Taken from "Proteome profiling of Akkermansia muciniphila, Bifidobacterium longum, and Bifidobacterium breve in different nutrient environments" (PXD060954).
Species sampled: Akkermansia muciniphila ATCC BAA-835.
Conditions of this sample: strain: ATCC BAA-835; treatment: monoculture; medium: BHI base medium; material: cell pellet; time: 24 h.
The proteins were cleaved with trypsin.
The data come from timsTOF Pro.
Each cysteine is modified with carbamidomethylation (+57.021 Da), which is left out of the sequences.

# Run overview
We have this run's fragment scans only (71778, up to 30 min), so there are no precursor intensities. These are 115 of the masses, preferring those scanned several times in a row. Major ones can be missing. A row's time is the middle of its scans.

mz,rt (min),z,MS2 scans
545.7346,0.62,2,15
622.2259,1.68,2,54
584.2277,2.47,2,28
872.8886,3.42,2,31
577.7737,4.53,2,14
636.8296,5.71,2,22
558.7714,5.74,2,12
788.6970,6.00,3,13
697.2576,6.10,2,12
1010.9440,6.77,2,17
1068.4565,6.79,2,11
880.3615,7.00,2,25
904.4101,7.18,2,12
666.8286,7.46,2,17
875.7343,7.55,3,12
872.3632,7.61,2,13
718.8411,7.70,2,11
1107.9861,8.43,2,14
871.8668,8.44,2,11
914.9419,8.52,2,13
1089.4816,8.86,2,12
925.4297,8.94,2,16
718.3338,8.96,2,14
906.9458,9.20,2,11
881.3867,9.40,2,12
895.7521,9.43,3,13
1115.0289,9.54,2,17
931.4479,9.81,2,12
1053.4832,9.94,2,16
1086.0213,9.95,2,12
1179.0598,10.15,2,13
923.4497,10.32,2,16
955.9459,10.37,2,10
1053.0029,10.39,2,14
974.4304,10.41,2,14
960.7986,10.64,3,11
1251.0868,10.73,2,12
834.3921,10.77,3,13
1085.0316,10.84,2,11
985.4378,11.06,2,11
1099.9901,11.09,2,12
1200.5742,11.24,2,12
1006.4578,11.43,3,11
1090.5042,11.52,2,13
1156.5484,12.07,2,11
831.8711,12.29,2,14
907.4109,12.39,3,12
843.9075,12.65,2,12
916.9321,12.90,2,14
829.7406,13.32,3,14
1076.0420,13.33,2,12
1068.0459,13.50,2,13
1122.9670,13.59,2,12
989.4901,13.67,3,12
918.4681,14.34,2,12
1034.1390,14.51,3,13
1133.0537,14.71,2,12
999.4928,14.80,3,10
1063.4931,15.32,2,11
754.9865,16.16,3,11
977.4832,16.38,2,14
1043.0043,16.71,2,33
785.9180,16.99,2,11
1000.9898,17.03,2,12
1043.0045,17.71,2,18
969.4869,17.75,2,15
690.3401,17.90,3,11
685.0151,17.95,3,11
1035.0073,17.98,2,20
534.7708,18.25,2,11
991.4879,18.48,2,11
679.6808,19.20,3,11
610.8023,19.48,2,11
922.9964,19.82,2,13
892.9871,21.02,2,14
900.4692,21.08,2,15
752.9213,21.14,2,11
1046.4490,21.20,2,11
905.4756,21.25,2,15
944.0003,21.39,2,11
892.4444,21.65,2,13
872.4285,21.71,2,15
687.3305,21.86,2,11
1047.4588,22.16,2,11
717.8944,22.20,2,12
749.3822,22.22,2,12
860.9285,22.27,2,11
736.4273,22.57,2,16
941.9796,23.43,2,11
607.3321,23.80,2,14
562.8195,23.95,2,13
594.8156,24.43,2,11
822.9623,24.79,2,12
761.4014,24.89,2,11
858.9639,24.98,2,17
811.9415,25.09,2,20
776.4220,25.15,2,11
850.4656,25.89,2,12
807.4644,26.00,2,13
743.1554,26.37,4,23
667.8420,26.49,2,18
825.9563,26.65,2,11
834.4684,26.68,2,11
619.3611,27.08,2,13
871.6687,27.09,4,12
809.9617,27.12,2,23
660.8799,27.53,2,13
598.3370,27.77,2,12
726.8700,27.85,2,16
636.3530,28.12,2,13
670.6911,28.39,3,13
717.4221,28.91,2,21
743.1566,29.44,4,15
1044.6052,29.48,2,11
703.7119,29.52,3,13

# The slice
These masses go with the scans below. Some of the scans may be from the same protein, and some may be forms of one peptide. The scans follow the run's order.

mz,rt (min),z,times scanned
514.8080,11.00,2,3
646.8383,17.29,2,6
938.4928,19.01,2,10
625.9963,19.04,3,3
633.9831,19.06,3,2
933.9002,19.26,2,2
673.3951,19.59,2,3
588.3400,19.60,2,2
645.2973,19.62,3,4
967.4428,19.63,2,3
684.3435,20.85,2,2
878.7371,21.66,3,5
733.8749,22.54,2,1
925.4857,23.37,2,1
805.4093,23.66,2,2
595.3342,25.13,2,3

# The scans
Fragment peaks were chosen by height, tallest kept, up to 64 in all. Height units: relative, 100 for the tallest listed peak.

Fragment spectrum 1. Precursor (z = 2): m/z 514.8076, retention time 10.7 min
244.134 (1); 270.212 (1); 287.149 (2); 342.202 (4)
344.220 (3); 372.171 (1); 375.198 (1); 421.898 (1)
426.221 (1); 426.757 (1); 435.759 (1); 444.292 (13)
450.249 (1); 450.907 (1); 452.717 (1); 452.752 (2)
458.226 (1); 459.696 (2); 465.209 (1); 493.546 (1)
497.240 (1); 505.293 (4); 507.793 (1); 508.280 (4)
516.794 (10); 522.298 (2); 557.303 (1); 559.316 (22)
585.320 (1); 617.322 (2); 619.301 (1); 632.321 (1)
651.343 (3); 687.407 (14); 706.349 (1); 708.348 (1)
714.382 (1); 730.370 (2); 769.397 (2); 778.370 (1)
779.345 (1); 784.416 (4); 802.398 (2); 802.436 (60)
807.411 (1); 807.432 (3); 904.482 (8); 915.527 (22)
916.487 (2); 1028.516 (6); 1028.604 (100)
Putative peptide: LIDKDGIVR (confidence 99%)
Protein: Alkyl hydroperoxide reductase/ Thiol specific antioxidant/ Mal allergen (Amuc_1321, B2UKM2)
Interpreted peaks: [(342.202, "b3"), (444.292, "y4"), (559.316, "y5"), (585.320, "b5"), (687.407, "y6"), (784.416, "y7-H2O"), (802.436, "y7"), (915.527, "y8"), (1028.604, "p")]

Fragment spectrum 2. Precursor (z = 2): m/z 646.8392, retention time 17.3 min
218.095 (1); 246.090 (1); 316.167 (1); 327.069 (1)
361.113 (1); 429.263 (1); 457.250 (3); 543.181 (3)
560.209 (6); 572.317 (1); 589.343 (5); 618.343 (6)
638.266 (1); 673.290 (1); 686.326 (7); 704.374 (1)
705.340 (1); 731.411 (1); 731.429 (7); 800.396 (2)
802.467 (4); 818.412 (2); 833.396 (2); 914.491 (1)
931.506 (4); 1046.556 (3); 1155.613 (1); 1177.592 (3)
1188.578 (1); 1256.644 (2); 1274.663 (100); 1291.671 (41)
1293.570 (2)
Putative peptide: HQ(-nh3)LINDFPLGR (confidence 40%)
Protein: Alkyl hydroperoxide reductase/ Thiol specific antioxidant/ Mal allergen (Amuc_1321, B2UKM2), if the peptide is right
Interpreted peaks: [(457.250, "b4-H2O"), (572.317, "y5-NH3"), (589.343, "y5"), (686.326, "b6-H2O"), (704.374, "y6"), (800.396, "y7-H2O"), (818.412, "y7"), (833.396, "b7-H2O"), (931.506, "y8"), (1155.613, "y10")]

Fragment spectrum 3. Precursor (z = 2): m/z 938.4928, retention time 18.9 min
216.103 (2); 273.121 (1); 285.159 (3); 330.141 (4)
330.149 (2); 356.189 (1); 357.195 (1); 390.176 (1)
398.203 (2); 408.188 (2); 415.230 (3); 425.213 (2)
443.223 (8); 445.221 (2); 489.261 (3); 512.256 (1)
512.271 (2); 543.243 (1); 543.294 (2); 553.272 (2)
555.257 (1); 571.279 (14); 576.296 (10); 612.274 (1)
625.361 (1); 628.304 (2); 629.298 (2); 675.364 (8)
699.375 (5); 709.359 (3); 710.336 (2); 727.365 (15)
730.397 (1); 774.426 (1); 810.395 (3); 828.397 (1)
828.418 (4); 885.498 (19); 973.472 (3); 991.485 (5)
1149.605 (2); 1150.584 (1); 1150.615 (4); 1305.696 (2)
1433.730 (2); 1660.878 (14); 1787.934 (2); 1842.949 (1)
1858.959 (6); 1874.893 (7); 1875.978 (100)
Putative peptide: SQGGIQGVTYPIVSDINK (confidence 99%)
Protein: Alkyl hydroperoxide reductase/ Thiol specific antioxidant/ Mal allergen (Amuc_1321, B2UKM2)
Interpreted peaks: [(273.121, "b3"), (330.141, "b4"), (356.189, "QGGI internal"), (415.230, "a5"), (425.213, "b5-H2O"), (443.223, "b5"), (489.261, "y4"), (512.271, "PIVSD internal"), (553.272, "b6-H2O"), (571.279, "b6"), (576.296, "y5"), (628.304, "b7"), (675.364, "y6"), (699.375, "a8"), (709.359, "b8-H2O"), (710.336, "b8-NH3"), (727.365, "b8"), (810.395, "b9-H2O"), (828.418, "b9"), (885.498, "y8"), (973.472, "b10-H2O"), (991.485, "b10"), (1149.605, "y10"), (1305.696, "y12"), (1660.878, "y16"), (1875.978, "p")]

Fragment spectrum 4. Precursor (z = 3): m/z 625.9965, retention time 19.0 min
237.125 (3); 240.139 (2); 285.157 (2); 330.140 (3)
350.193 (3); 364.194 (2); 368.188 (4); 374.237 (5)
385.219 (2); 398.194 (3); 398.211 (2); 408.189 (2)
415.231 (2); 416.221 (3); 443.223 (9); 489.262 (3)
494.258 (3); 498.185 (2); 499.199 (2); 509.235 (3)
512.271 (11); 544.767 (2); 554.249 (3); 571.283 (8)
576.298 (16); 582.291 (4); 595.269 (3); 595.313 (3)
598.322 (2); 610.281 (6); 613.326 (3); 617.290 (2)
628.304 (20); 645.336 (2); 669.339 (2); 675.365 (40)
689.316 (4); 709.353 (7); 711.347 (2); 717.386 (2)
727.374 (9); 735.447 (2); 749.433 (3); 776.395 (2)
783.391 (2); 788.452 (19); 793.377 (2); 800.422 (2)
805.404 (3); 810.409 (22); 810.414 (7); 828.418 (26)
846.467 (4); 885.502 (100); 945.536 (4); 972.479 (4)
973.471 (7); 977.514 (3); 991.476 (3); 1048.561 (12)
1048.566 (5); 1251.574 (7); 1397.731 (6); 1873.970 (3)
Same neutral mass as scan 3, in a different charge state and at about the same time. The peaks in common include scan 3's b7, b8, b9, b10, y4, y5, y6 and y8.
Putative peptide: SQGGIQGVTYPIVSDINK (confidence 99%)
Protein: Alkyl hydroperoxide reductase/ Thiol specific antioxidant/ Mal allergen (Amuc_1321, B2UKM2)
Interpreted peaks: [(285.157, "QGV internal"), (330.140, "b4"), (374.237, "y3"), (415.231, "a5"), (443.223, "b5"), (489.262, "y4"), (512.271, "PIVSD internal"), (554.249, "b6-NH3"), (571.283, "b6"), (576.298, "y5"), (628.304, "b7"), (675.365, "y6"), (709.353, "b8-H2O"), (717.386, "y13^2"), (727.374, "b8"), (788.452, "y7"), (800.422, "a9"), (810.409, "b9-H2O"), (828.418, "b9"), (885.502, "y8"), (973.471, "b10-H2O"), (991.476, "b10"), (1048.566, "y9")]

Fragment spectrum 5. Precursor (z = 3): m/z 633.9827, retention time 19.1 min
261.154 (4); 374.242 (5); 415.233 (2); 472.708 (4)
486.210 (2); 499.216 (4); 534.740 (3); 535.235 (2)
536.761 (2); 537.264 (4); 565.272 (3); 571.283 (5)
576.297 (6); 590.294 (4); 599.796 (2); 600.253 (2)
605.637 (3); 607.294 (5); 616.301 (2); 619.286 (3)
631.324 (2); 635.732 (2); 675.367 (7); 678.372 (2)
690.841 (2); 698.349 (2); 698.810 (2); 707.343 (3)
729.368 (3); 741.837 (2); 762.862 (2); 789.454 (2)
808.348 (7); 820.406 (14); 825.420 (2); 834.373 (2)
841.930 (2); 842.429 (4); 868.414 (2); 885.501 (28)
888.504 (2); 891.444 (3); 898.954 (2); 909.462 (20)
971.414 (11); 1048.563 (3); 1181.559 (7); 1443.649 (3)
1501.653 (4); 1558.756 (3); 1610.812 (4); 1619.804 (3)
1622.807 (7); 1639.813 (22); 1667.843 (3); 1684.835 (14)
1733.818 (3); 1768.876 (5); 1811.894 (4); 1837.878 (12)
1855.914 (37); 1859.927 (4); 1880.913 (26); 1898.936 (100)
Putative peptide: SQGGIQGVTYPIVSDINK with an aluminium ion in place of three protons (+23.958 Da) (unlocalised) (confidence 40%)
Protein: Alkyl hydroperoxide reductase/ Thiol specific antioxidant/ Mal allergen (Amuc_1321, B2UKM2), if the peptide is right
Interpreted peaks: [(261.154, "y2"), (374.242, "y3"), (536.761, "y9^2"), (571.283, "b6"), (600.253, "y5"), (729.368, "y13^2"), (891.444, "y8-H2O"), (909.462, "y8"), (1610.812, "y15-NH3"), (1639.813, "b16"), (1667.843, "y16-NH3"), (1684.835, "y16")]

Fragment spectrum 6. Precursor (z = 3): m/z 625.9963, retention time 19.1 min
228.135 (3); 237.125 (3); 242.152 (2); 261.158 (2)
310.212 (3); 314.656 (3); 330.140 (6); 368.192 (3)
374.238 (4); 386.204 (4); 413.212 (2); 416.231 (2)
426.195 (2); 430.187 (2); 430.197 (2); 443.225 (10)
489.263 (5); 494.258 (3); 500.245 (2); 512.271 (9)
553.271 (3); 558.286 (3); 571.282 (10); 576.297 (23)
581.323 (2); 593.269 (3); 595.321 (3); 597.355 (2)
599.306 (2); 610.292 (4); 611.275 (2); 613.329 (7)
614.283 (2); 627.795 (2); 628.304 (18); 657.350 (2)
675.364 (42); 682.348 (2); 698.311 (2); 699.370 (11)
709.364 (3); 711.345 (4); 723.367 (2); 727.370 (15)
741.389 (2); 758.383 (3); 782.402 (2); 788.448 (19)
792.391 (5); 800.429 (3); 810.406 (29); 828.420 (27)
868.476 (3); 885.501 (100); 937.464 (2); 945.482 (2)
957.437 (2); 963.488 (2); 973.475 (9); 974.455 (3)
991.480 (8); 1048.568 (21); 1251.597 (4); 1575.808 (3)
The same precursor as scan 4 and at about the same time. The peaks in common include that scan's b10, y3, y4, y5, y6, y7, y8 and y9.
Putative peptide: SQGGIQGVTYPIVSDINK (confidence 99%)
Protein: Alkyl hydroperoxide reductase/ Thiol specific antioxidant/ Mal allergen (Amuc_1321, B2UKM2)
Interpreted peaks: [(228.135, "IN internal"), (261.158, "y2"), (310.212, "PIV internal"), (330.140, "b4"), (374.238, "y3"), (386.204, "QGVT internal"), (426.195, "b5-NH3"), (443.225, "b5"), (489.263, "y4"), (512.271, "PIVSD internal"), (553.271, "b6-H2O"), (558.286, "y5-H2O"), (571.282, "b6"), (576.297, "y5"), (610.292, "b7-H2O"), (611.275, "b7-NH3"), (628.304, "b7"), (657.350, "y6-H2O"), (675.364, "y6"), (709.364, "b8-H2O"), (727.370, "b8"), (788.448, "y7"), (800.429, "a9"), (810.406, "b9-H2O"), (828.420, "b9"), (868.476, "y8-NH3"), (885.501, "y8"), (963.488, "a10"), (973.475, "b10-H2O"), (974.455, "b10-NH3"), (991.480, "b10"), (1048.568, "y9")]

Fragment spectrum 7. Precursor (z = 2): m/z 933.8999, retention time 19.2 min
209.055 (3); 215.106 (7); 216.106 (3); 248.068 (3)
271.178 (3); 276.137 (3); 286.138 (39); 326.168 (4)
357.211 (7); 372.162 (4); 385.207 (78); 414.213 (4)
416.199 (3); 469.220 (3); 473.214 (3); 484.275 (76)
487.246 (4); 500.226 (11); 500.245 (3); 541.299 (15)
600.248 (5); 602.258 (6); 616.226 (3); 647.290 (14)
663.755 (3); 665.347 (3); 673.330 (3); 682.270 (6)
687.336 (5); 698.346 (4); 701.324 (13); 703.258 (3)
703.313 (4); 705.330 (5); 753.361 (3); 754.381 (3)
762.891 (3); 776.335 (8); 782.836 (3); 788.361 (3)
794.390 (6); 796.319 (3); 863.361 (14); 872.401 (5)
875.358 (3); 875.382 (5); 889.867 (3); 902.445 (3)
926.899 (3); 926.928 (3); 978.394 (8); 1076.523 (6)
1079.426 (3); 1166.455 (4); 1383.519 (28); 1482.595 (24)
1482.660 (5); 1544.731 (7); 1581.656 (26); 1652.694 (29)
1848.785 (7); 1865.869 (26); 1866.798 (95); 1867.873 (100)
Putative peptide: DVAVVGCSTDSEFSHWA (confidence 99%)
Protein: Alkyl hydroperoxide reductase/ Thiol specific antioxidant/ Mal allergen (Amuc_1321, B2UKM2)
Interpreted peaks: [(215.106, "b2"), (248.068, "CS internal"), (276.137, "y2"), (286.138, "b3"), (357.211, "a4"), (385.207, "b4"), (484.275, "b5"), (500.226, "y4"), (541.299, "b6"), (647.290, "y5"), (663.755, "y11^2"), (673.330, "a7"), (701.324, "b7"), (776.335, "y6"), (788.361, "b8"), (863.361, "y7"), (978.394, "y8"), (1079.426, "y9"), (1166.455, "y10"), (1383.519, "y12"), (1482.595, "y13"), (1581.656, "y14"), (1652.694, "y15"), (1866.798, "p")]

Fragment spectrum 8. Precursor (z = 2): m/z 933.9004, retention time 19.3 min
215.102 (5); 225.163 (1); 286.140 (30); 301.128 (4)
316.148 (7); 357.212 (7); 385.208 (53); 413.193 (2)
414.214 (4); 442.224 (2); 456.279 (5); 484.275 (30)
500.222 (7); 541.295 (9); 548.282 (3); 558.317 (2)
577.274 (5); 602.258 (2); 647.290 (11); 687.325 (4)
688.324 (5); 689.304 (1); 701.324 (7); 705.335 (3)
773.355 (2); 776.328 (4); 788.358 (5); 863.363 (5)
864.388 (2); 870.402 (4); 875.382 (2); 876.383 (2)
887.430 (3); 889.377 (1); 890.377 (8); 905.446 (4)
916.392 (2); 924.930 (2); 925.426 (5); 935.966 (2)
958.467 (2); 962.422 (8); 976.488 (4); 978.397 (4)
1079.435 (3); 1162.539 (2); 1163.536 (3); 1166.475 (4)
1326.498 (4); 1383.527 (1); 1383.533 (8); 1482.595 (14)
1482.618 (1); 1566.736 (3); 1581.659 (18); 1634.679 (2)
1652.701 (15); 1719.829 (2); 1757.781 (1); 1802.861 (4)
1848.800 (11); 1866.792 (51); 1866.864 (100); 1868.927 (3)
The same precursor as scan 7 and at about the same time. Shared peaks include scan 7's y7, y8, y9, y10, y12, y13, y14 and y15.
Putative peptide: DVAVVGCSTDSEFSHWA (confidence 99%)
Protein: Alkyl hydroperoxide reductase/ Thiol specific antioxidant/ Mal allergen (Amuc_1321, B2UKM2)
Interpreted peaks: [(215.102, "b2"), (286.140, "b3"), (357.212, "a4"), (385.208, "b4"), (413.193, "y3"), (456.279, "a5"), (484.275, "b5"), (500.222, "y4"), (541.295, "b6"), (647.290, "y5"), (701.324, "b7"), (776.328, "y6"), (788.358, "b8"), (863.363, "y7"), (876.383, "y16^2"), (889.377, "b16^2"), (978.397, "y8"), (1079.435, "y9"), (1166.475, "y10"), (1326.498, "y11"), (1383.527, "y12"), (1482.595, "y13"), (1581.659, "y14"), (1634.679, "y15-H2O"), (1652.701, "y15"), (1866.792, "p")]

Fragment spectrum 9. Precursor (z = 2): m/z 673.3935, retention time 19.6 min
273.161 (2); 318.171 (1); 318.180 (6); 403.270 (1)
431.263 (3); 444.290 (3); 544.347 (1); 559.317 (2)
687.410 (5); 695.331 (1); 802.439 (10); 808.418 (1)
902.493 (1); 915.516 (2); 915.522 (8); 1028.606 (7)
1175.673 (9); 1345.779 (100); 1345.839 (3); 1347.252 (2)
Against scan 1, the neutral mass is about 317.17 Da heavier. The peaks in common include that scan's y4, y5, y6, y7 and y8. Moved by the same mass: that scan's b5 to 902.493 (b8 here).
Putative peptide: GLFLIDKDGIVR (confidence 99%)
Protein: Alkyl hydroperoxide reductase/ Thiol specific antioxidant/ Mal allergen (Amuc_1321, B2UKM2)
Interpreted peaks: [(318.180, "b3"), (403.270, "a4"), (431.263, "b4"), (444.290, "y4"), (544.347, "b5"), (559.317, "y5"), (687.410, "y6"), (802.439, "y7"), (902.493, "b8"), (915.522, "y8"), (1028.606, "y9"), (1175.673, "y10"), (1345.779, "p")]

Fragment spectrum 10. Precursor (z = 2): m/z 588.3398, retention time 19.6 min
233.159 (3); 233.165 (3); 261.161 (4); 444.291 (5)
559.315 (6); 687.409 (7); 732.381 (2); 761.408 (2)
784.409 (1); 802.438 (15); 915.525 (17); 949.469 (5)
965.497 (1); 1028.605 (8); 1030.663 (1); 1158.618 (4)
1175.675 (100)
Against scan 1, the neutral mass is about 147.06 Da heavier. The peaks in common include scan 1's y4, y5, y6, y7 and y8. Moved by the same mass: that scan's b5 to 732.381 (b6 here).
Putative peptide: FLIDKDGIVR (confidence 99%)
Protein: Alkyl hydroperoxide reductase/ Thiol specific antioxidant/ Mal allergen (Amuc_1321, B2UKM2)
Interpreted peaks: [(233.165, "a2"), (261.161, "b2"), (444.291, "y4"), (559.315, "y5"), (687.409, "y6"), (732.381, "b6"), (802.438, "y7"), (915.525, "y8"), (1028.605, "y9"), (1175.675, "p")]

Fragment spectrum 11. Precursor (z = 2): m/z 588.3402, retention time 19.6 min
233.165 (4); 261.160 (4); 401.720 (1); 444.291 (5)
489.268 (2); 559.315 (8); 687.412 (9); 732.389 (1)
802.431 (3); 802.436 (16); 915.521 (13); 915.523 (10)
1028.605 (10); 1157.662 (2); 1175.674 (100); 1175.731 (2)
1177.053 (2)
The same precursor as scan 10 and at about the same time. The peaks in common include that scan's b2, b6, y4, y5, y6, y7, y8 and y9.
Putative peptide: FLIDKDGIVR (confidence 99%)
Protein: Alkyl hydroperoxide reductase/ Thiol specific antioxidant/ Mal allergen (Amuc_1321, B2UKM2)
Interpreted peaks: [(233.165, "a2"), (261.160, "b2"), (401.720, "y7^2"), (444.291, "y4"), (489.268, "b4"), (559.315, "y5"), (687.412, "y6"), (732.389, "b6"), (802.436, "y7"), (915.523, "y8"), (1028.605, "y9"), (1175.674, "p")]

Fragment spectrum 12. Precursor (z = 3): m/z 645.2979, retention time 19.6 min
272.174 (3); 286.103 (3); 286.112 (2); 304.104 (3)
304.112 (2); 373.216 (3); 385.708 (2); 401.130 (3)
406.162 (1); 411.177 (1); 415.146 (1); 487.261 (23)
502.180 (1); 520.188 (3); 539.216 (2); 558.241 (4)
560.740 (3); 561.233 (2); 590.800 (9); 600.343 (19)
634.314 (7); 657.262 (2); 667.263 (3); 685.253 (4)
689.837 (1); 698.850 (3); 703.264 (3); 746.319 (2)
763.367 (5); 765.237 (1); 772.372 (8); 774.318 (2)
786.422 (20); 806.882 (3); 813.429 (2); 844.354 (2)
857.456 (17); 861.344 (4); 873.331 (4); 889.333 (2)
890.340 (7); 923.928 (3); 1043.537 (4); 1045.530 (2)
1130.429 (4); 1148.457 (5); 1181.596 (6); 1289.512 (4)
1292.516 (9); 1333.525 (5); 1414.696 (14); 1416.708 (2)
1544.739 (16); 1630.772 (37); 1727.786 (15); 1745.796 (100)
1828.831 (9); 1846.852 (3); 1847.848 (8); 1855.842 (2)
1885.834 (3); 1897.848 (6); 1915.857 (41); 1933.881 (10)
Putative peptide: STDSEFSHWAWINTPR (confidence 99%)
Protein: Alkyl hydroperoxide reductase/ Thiol specific antioxidant/ Mal allergen (Amuc_1321, B2UKM2)
Interpreted peaks: [(272.174, "y2"), (286.103, "b3-H2O"), (304.112, "b3"), (373.216, "y3"), (411.177, "SHW internal"), (487.261, "y4"), (502.180, "b5-H2O"), (520.188, "b5"), (539.216, "b9^2"), (558.241, "FSHW internal"), (590.800, "y9^2"), (600.343, "y5"), (634.314, "y10^2"), (667.263, "b6"), (698.850, "y11-H2O^2"), (763.367, "y12-H2O^2"), (772.372, "y12^2"), (786.422, "y6"), (806.882, "y13-H2O^2"), (857.456, "y7"), (873.331, "b8-H2O"), (923.928, "y15^2"), (1043.537, "y8"), (1148.457, "b10"), (1414.696, "y11"), (1630.772, "y13"), (1727.786, "y14-H2O"), (1745.796, "y14"), (1828.831, "y15-H2O"), (1846.852, "y15"), (1933.881, "p")]

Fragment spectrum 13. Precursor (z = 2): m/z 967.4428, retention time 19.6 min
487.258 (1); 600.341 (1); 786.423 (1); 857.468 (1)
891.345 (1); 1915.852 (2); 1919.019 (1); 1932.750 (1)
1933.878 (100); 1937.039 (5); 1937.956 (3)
The same neutral mass as scan 12, in a different charge state and at about the same time. The peaks in common include that scan's y4, y5, y6 and y7.
Putative peptide: STDSEFSHWAWINTPR (confidence 90%)
Protein: Alkyl hydroperoxide reductase/ Thiol specific antioxidant/ Mal allergen (Amuc_1321, B2UKM2)
Interpreted peaks: [(487.258, "y4"), (600.341, "y5"), (786.423, "y6"), (857.468, "y7"), (891.345, "b8"), (1933.878, "p")]

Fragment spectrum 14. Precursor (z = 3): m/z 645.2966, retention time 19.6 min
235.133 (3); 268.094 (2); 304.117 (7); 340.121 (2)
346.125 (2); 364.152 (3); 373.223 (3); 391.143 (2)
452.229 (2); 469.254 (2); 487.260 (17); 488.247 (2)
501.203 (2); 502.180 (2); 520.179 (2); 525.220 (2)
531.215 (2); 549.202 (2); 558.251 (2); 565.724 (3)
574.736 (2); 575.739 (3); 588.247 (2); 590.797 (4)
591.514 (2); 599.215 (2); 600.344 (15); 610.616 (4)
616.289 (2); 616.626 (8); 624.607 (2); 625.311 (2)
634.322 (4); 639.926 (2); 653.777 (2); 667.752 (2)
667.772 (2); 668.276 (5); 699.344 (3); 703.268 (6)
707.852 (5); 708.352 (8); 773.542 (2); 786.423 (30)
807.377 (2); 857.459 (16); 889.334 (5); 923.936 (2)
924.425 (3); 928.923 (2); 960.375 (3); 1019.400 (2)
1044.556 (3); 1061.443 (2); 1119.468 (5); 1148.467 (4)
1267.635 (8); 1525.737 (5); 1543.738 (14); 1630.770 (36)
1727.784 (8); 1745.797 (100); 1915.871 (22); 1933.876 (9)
Same neutral mass as scan 13, at another charge and at about the same time. Recurring here: that scan's y4, y5, y6 and y7.
Putative peptide: STDSEFSHWAWINTPR (confidence 99%)
Protein: Alkyl hydroperoxide reductase/ Thiol specific antioxidant/ Mal allergen (Amuc_1321, B2UKM2)
Interpreted peaks: [(235.133, "y4-H2O^2"), (304.117, "b3"), (373.223, "y3"), (391.143, "b4"), (469.254, "y4-H2O"), (487.260, "y4"), (502.180, "b5-H2O"), (520.179, "b5"), (565.724, "b10-H2O^2"), (574.736, "b10^2"), (590.797, "y9^2"), (600.344, "y5"), (616.289, "y15^3"), (625.311, "y10-H2O^2"), (634.322, "y10^2"), (667.772, "b11^2"), (699.344, "y11-NH3^2"), (707.852, "y11^2"), (708.352, "y11^2 isotope"), (786.423, "y6"), (807.377, "y13-NH3^2"), (857.459, "y7"), (923.936, "y15^2"), (1148.467, "b10"), (1267.635, "y10"), (1525.737, "y12-H2O"), (1543.738, "y12"), (1630.770, "y13"), (1727.784, "y14-H2O"), (1745.797, "y14"), (1933.876, "p")]

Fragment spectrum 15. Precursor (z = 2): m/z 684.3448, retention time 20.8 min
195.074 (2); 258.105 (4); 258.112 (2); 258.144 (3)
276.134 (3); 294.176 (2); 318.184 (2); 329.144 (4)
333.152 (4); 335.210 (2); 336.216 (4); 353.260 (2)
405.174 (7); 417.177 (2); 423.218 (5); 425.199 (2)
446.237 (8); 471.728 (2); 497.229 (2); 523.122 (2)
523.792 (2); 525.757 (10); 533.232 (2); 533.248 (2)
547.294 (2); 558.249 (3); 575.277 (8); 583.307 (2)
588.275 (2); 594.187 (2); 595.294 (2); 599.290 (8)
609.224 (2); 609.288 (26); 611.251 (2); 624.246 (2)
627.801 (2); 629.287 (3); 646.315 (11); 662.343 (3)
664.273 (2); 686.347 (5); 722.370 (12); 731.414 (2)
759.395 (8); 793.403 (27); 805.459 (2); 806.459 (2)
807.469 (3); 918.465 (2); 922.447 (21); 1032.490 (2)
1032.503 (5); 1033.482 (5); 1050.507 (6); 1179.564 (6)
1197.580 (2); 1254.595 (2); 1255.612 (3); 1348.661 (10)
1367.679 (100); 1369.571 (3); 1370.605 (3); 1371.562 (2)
Putative peptide: IGFQEALGEFEK (confidence 99%)
Protein: Alkyl hydroperoxide reductase/ Thiol specific antioxidant/ Mal allergen (Amuc_1321, B2UKM2)
Interpreted peaks: [(258.105, "QE internal"), (258.144, "y2-H2O"), (276.134, "FQ internal"), (318.184, "b3"), (329.144, "QEA internal"), (333.152, "GFQ internal"), (405.174, "FQE internal"), (423.218, "y3"), (446.237, "b4"), (525.757, "y9^2"), (558.249, "b5-NH3"), (575.277, "b5"), (599.290, "y10^2"), (609.288, "y5"), (627.801, "y11^2"), (629.287, "b6-NH3"), (646.315, "b6"), (722.370, "y6"), (759.395, "b7"), (793.403, "y7"), (922.447, "y8"), (1032.503, "y9-H2O"), (1033.482, "y9-NH3"), (1050.507, "y9"), (1179.564, "y10-H2O"), (1197.580, "y10"), (1254.595, "y11"), (1367.679, "p")]

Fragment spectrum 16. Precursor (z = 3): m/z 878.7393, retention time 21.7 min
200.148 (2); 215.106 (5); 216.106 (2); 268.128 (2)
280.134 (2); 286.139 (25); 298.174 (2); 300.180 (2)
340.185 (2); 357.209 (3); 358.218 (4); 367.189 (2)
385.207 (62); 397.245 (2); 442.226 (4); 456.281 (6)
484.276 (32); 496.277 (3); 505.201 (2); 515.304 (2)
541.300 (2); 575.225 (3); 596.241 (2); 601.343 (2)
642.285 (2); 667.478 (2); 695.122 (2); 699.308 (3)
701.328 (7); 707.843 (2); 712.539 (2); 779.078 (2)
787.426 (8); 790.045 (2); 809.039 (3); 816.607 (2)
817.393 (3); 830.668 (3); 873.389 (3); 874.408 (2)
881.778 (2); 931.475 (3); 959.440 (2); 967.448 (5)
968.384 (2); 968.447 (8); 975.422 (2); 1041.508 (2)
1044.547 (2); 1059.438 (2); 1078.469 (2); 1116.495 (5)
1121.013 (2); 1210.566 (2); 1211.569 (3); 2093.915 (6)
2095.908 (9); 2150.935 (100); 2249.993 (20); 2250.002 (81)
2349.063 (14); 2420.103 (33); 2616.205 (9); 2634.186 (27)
Compared with scan 8, this peptide measures about 767.41 Da heavier. Shared peaks include scan 8's b2, b3, b4, b5, b6 and b7. Moved by the same mass: scan 8's y11 to 2093.915 (y17 here), y12 to 2150.935 (y18 here), y13 to 2250.002 (y19 here), y14 to 2349.063 (y20 here), y15 to 2420.103 (y21 here).
Putative peptide: DVAVVGCSTDSEFSHWAWINTPR (confidence 90%)
Protein: Alkyl hydroperoxide reductase/ Thiol specific antioxidant/ Mal allergen (Amuc_1321, B2UKM2)
Interpreted peaks: [(215.106, "b2"), (268.128, "b3-H2O"), (286.139, "b3"), (385.207, "b4"), (456.281, "a5"), (484.276, "b5"), (541.300, "b6"), (701.328, "b7"), (707.843, "y11^2"), (967.448, "y16^2"), (1116.495, "y19-H2O^2"), (1210.566, "y21^2"), (2093.915, "y17"), (2150.935, "y18"), (2250.002, "y19"), (2349.063, "y20"), (2420.103, "y21"), (2634.186, "p")]

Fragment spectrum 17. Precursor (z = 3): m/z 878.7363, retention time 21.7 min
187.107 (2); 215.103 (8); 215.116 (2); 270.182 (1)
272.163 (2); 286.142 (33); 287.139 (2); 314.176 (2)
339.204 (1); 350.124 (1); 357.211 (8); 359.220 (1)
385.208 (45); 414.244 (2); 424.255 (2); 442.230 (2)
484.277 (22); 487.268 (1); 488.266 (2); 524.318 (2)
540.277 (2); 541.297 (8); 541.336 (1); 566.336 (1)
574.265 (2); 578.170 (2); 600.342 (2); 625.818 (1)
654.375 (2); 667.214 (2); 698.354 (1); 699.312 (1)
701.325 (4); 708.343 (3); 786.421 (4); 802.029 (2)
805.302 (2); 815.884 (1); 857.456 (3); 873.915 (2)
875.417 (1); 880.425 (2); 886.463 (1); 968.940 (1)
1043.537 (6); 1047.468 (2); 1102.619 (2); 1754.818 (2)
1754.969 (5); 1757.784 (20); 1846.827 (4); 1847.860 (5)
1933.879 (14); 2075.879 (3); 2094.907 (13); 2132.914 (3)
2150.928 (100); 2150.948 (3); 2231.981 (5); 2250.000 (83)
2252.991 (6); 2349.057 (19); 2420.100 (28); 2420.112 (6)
The same precursor as scan 16 and at about the same time. Recurring here: that scan's b4, b5, b6, b7, y18, y19, y20 and y21.
Putative peptide: DVAVVGCSTDSEFSHWAWINTPR (confidence 99%)
Protein: Alkyl hydroperoxide reductase/ Thiol specific antioxidant/ Mal allergen (Amuc_1321, B2UKM2)
Interpreted peaks: [(187.107, "a2"), (215.103, "b2"), (270.182, "VAV internal"), (286.142, "b3"), (357.211, "a4"), (385.208, "b4"), (484.277, "b5"), (487.268, "y4"), (541.297, "b6"), (600.342, "y5"), (625.818, "y10-NH3^2"), (701.325, "b7"), (786.421, "y6"), (815.884, "y13^2"), (857.456, "y7"), (1043.537, "y8"), (1047.468, "y17^2"), (1846.827, "y15"), (1933.879, "y16"), (2075.879, "y17-H2O"), (2132.914, "y18-H2O"), (2150.928, "y18"), (2231.981, "y19-H2O"), (2250.000, "y19"), (2349.057, "y20"), (2420.112, "y21")]

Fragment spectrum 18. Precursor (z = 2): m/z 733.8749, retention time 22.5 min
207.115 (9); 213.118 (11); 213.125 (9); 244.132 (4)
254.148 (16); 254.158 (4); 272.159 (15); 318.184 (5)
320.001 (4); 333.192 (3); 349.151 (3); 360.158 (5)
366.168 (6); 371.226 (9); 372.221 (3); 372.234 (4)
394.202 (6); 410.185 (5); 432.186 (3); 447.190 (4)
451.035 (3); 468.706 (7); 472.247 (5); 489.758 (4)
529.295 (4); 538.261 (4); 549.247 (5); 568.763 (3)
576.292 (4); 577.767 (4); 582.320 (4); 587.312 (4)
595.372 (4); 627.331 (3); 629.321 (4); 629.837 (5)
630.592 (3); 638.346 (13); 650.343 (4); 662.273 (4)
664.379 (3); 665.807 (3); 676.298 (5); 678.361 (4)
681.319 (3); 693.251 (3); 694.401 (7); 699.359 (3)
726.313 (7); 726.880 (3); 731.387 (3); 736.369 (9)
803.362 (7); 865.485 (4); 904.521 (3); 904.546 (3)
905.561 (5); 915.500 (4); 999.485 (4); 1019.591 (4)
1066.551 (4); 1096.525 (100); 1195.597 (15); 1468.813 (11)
Putative peptide: GTIVPDFSLDQFK (confidence 60%)
Protein: Alkyl hydroperoxide reductase/ Thiol specific antioxidant/ Mal allergen (Amuc_1321, B2UKM2), if the peptide is right
Interpreted peaks: [(254.148, "b3-H2O"), (272.159, "b3"), (371.226, "b4"), (650.343, "y5"), (999.485, "y8"), (1096.525, "y9"), (1195.597, "y10")]

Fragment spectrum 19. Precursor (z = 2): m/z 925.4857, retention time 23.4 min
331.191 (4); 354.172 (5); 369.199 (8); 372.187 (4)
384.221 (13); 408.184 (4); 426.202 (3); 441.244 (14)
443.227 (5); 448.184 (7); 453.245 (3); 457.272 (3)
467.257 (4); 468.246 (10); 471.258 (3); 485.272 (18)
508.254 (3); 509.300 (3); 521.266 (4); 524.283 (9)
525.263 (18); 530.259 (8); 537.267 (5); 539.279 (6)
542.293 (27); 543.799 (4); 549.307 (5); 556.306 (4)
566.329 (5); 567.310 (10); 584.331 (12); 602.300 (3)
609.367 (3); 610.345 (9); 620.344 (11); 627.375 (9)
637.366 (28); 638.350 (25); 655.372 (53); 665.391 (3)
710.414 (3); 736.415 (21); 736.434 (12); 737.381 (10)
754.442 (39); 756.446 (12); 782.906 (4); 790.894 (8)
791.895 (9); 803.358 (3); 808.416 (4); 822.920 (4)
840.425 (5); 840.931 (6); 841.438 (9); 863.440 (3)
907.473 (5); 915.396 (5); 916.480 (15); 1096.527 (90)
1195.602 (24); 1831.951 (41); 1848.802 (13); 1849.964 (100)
Putative peptide: AVVNGTIVPDFSLDQFK (confidence 99%)
Protein: Alkyl hydroperoxide reductase/ Thiol specific antioxidant/ Mal allergen (Amuc_1321, B2UKM2)
Interpreted peaks: [(372.187, "VNGT internal"), (384.221, "b4"), (441.244, "b5"), (524.283, "b6-H2O"), (525.263, "b6-NH3"), (537.267, "y4"), (542.293, "b6"), (637.366, "b7-H2O"), (638.350, "b7-NH3"), (655.372, "b7"), (736.434, "b8-H2O"), (737.381, "y6"), (754.442, "b8"), (790.894, "y14^2"), (840.425, "y15^2"), (840.931, "y15^2 isotope"), (841.438, "y15^2 2nd isotope"), (916.480, "p-H2O^2"), (1096.527, "y9"), (1195.602, "y10"), (1849.964, "p")]

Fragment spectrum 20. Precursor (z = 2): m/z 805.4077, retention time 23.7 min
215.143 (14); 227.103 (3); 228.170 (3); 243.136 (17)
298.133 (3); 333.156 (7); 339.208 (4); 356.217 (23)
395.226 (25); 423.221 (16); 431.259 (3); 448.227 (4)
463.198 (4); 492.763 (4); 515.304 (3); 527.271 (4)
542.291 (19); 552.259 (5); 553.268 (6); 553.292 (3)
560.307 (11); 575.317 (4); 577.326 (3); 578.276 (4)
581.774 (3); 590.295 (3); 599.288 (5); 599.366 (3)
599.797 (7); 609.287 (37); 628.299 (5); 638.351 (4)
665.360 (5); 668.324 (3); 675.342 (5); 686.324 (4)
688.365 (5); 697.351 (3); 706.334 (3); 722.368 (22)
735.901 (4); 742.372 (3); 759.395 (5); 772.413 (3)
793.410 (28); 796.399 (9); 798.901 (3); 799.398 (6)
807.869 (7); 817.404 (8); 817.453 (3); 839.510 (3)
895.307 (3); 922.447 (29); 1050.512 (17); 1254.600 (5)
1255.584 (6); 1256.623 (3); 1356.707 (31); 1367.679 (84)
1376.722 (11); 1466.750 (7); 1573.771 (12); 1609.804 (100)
Relative to scan 15, this peptide measures about 242.13 Da heavier. Shared peaks include scan 15's y3, y5, y6, y7, y8, y9, y10^2 and y11. Moved by the same mass: that scan's b3 to 560.307 (b5 here), b4 to 688.365 (b6 here), b5 to 817.404 (b7 here).
Putative peptide: ELIGFQEALGEFEK (confidence 99%)
Protein: Alkyl hydroperoxide reductase/ Thiol specific antioxidant/ Mal allergen (Amuc_1321, B2UKM2)
Interpreted peaks: [(243.136, "b2"), (333.156, "GFQ internal"), (356.217, "b3"), (395.226, "b4-H2O"), (423.221, "y3"), (542.291, "b5-H2O"), (552.259, "y4"), (560.307, "b5"), (590.295, "y10-H2O^2"), (599.288, "y10^2"), (609.287, "y5"), (675.342, "y12-H2O^2"), (688.365, "b6"), (722.368, "y6"), (793.410, "y7"), (796.399, "p-H2O^2"), (799.398, "b7-H2O"), (817.404, "b7"), (922.447, "y8"), (1050.512, "y9"), (1254.600, "y11"), (1367.679, "y12"), (1609.804, "p")]

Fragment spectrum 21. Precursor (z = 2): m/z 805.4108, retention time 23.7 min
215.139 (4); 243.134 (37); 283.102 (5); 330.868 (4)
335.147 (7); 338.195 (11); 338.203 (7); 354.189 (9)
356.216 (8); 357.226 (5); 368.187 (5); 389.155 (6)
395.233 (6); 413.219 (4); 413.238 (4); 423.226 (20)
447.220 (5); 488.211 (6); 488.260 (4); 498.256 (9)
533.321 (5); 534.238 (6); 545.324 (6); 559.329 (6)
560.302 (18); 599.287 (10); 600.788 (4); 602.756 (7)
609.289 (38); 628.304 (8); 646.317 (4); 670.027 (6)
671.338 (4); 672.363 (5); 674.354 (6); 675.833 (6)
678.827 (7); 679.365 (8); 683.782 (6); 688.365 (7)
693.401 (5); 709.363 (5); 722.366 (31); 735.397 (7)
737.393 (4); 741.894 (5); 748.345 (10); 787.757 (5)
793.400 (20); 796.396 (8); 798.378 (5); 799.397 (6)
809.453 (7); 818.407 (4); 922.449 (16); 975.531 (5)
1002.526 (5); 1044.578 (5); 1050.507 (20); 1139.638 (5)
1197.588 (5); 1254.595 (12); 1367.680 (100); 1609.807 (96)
Same precursor as scan 20 and at about the same time. Shared peaks include scan 20's y5, y6, y7, y8, y9, y10^2, y11 and y12.
Putative peptide: ELIGFQEALGEFEK (confidence 99%)
Protein: Alkyl hydroperoxide reductase/ Thiol specific antioxidant/ Mal allergen (Amuc_1321, B2UKM2)
Interpreted peaks: [(215.139, "a2"), (243.134, "b2"), (338.203, "b3-H2O"), (356.216, "b3"), (395.233, "b4-H2O"), (413.238, "b4"), (423.226, "y3"), (447.220, "LGEF internal"), (560.302, "b5"), (599.287, "y10^2"), (609.289, "y5"), (671.338, "b6-NH3"), (675.833, "y12-NH3^2"), (688.365, "b6"), (722.366, "y6"), (793.400, "y7"), (796.396, "p-H2O^2"), (799.397, "b7-H2O"), (922.449, "y8"), (1050.507, "y9"), (1197.588, "y10"), (1254.595, "y11"), (1367.680, "y12"), (1609.807, "p")]

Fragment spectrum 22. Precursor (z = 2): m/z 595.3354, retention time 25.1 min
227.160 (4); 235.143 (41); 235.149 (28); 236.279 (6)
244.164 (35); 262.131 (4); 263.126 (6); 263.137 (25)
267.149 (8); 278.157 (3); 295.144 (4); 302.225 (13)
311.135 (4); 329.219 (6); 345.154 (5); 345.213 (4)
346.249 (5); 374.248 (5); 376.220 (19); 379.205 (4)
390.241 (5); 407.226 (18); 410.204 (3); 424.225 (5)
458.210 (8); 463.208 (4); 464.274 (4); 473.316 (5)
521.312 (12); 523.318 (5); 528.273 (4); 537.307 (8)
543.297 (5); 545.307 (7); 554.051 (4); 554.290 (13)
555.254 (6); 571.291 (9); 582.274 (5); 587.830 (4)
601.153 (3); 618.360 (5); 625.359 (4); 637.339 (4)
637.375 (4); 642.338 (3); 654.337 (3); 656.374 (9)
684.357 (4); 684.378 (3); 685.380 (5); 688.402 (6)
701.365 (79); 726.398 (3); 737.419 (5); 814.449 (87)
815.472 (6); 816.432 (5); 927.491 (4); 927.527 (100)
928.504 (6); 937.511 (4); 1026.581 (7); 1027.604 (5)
Putative peptide: YVILFFYPK (confidence 99%)
Protein: Alkyl hydroperoxide reductase/ Thiol specific antioxidant/ Mal allergen (Amuc_1321, B2UKM2)
Interpreted peaks: [(235.143, "a2"), (244.164, "y2"), (263.137, "b2"), (267.149, "FF-CO internal"), (295.144, "FF internal"), (311.135, "FY internal"), (376.220, "b3"), (407.226, "y3"), (464.274, "y7^2"), (521.312, "ILFF internal"), (554.290, "y4"), (555.254, "FFYP internal"), (571.291, "LFFY internal"), (618.360, "b5-H2O"), (701.365, "y5"), (814.449, "y6"), (927.527, "y7"), (928.504, "b7-H2O"), (1026.581, "y8")]

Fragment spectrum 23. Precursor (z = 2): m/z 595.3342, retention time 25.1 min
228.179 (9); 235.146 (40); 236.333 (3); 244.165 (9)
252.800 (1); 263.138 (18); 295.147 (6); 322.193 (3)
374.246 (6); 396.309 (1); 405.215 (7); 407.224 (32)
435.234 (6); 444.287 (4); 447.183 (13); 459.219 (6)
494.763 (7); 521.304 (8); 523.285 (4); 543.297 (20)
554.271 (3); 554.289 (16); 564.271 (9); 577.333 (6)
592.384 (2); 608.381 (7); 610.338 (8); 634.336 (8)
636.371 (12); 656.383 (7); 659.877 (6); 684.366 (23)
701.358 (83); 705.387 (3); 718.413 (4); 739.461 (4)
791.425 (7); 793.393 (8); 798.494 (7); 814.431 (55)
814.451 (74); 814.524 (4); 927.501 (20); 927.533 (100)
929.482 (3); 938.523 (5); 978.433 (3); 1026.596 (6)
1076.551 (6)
The same precursor as scan 22 and at about the same time. The peaks in common include that scan's b2, y2, y3, y4, y5, y6, y7 and y8.
Putative peptide: YVILFFYPK (confidence 99%)
Protein: Alkyl hydroperoxide reductase/ Thiol specific antioxidant/ Mal allergen (Amuc_1321, B2UKM2)
Interpreted peaks: [(235.146, "a2"), (244.165, "y2"), (263.138, "b2"), (407.224, "y3"), (554.289, "y4"), (608.381, "a5"), (636.371, "b5"), (701.358, "y5"), (814.451, "y6"), (927.533, "y7"), (1026.596, "y8")]

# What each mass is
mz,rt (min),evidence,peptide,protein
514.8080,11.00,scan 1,LIDKDGIVR,Alkyl hydroperoxide reductase/ Thiol specific antioxidant/ Mal allergen (B2UKM2)
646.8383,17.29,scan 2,HQ(-nh3)LINDFPLGR (only a guess),"Alkyl hydroperoxide reductase/ Thiol specific antioxidant/ Mal allergen (B2UKM2), if the peptide is right"
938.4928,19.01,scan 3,SQGGIQGVTYPIVSDINK,Alkyl hydroperoxide reductase/ Thiol specific antioxidant/ Mal allergen (B2UKM2)
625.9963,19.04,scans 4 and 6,SQGGIQGVTYPIVSDINK,Alkyl hydroperoxide reductase/ Thiol specific antioxidant/ Mal allergen (B2UKM2)
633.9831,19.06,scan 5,SQGGIQGVTYPIVSDINK with an aluminium ion in place of three protons (+23.958 Da) (unlocalised) (only a guess),"Alkyl hydroperoxide reductase/ Thiol specific antioxidant/ Mal allergen (B2UKM2), if the peptide is right"
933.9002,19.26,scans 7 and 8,DVAVVGCSTDSEFSHWA,Alkyl hydroperoxide reductase/ Thiol specific antioxidant/ Mal allergen (B2UKM2)
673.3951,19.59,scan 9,GLFLIDKDGIVR,Alkyl hydroperoxide reductase/ Thiol specific antioxidant/ Mal allergen (B2UKM2)
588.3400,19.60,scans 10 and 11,FLIDKDGIVR,Alkyl hydroperoxide reductase/ Thiol specific antioxidant/ Mal allergen (B2UKM2)
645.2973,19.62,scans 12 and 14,STDSEFSHWAWINTPR,Alkyl hydroperoxide reductase/ Thiol specific antioxidant/ Mal allergen (B2UKM2)
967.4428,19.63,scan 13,STDSEFSHWAWINTPR,Alkyl hydroperoxide reductase/ Thiol specific antioxidant/ Mal allergen (B2UKM2)
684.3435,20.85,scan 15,IGFQEALGEFEK,Alkyl hydroperoxide reductase/ Thiol specific antioxidant/ Mal allergen (B2UKM2)
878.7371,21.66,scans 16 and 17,DVAVVGCSTDSEFSHWAWINTPR,Alkyl hydroperoxide reductase/ Thiol specific antioxidant/ Mal allergen (B2UKM2)
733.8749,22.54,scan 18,GTIVPDFSLDQFK (uncertain),"Alkyl hydroperoxide reductase/ Thiol specific antioxidant/ Mal allergen (B2UKM2), if the peptide is right"
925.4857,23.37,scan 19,AVVNGTIVPDFSLDQFK,Alkyl hydroperoxide reductase/ Thiol specific antioxidant/ Mal allergen (B2UKM2)
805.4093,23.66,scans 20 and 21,ELIGFQEALGEFEK,Alkyl hydroperoxide reductase/ Thiol specific antioxidant/ Mal allergen (B2UKM2)
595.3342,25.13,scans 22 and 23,YVILFFYPK,Alkyl hydroperoxide reductase/ Thiol specific antioxidant/ Mal allergen (B2UKM2)

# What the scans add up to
- Scans 1, 3, 4, 6, 7, 8, 9, 10, 11, 12, 13, 14, 15, 16, 17, 19, 20, 21, 22 and 23: 11 peptides of Alkyl hydroperoxide reductase/ Thiol specific antioxidant/ Mal allergen (Amuc_1321, B2UKM2). These scans cover residues 15-31, 35-43, 52-65, 67-107 and 139-150 of its 207 residues. Scans 2, 5 and 18 may belong here too.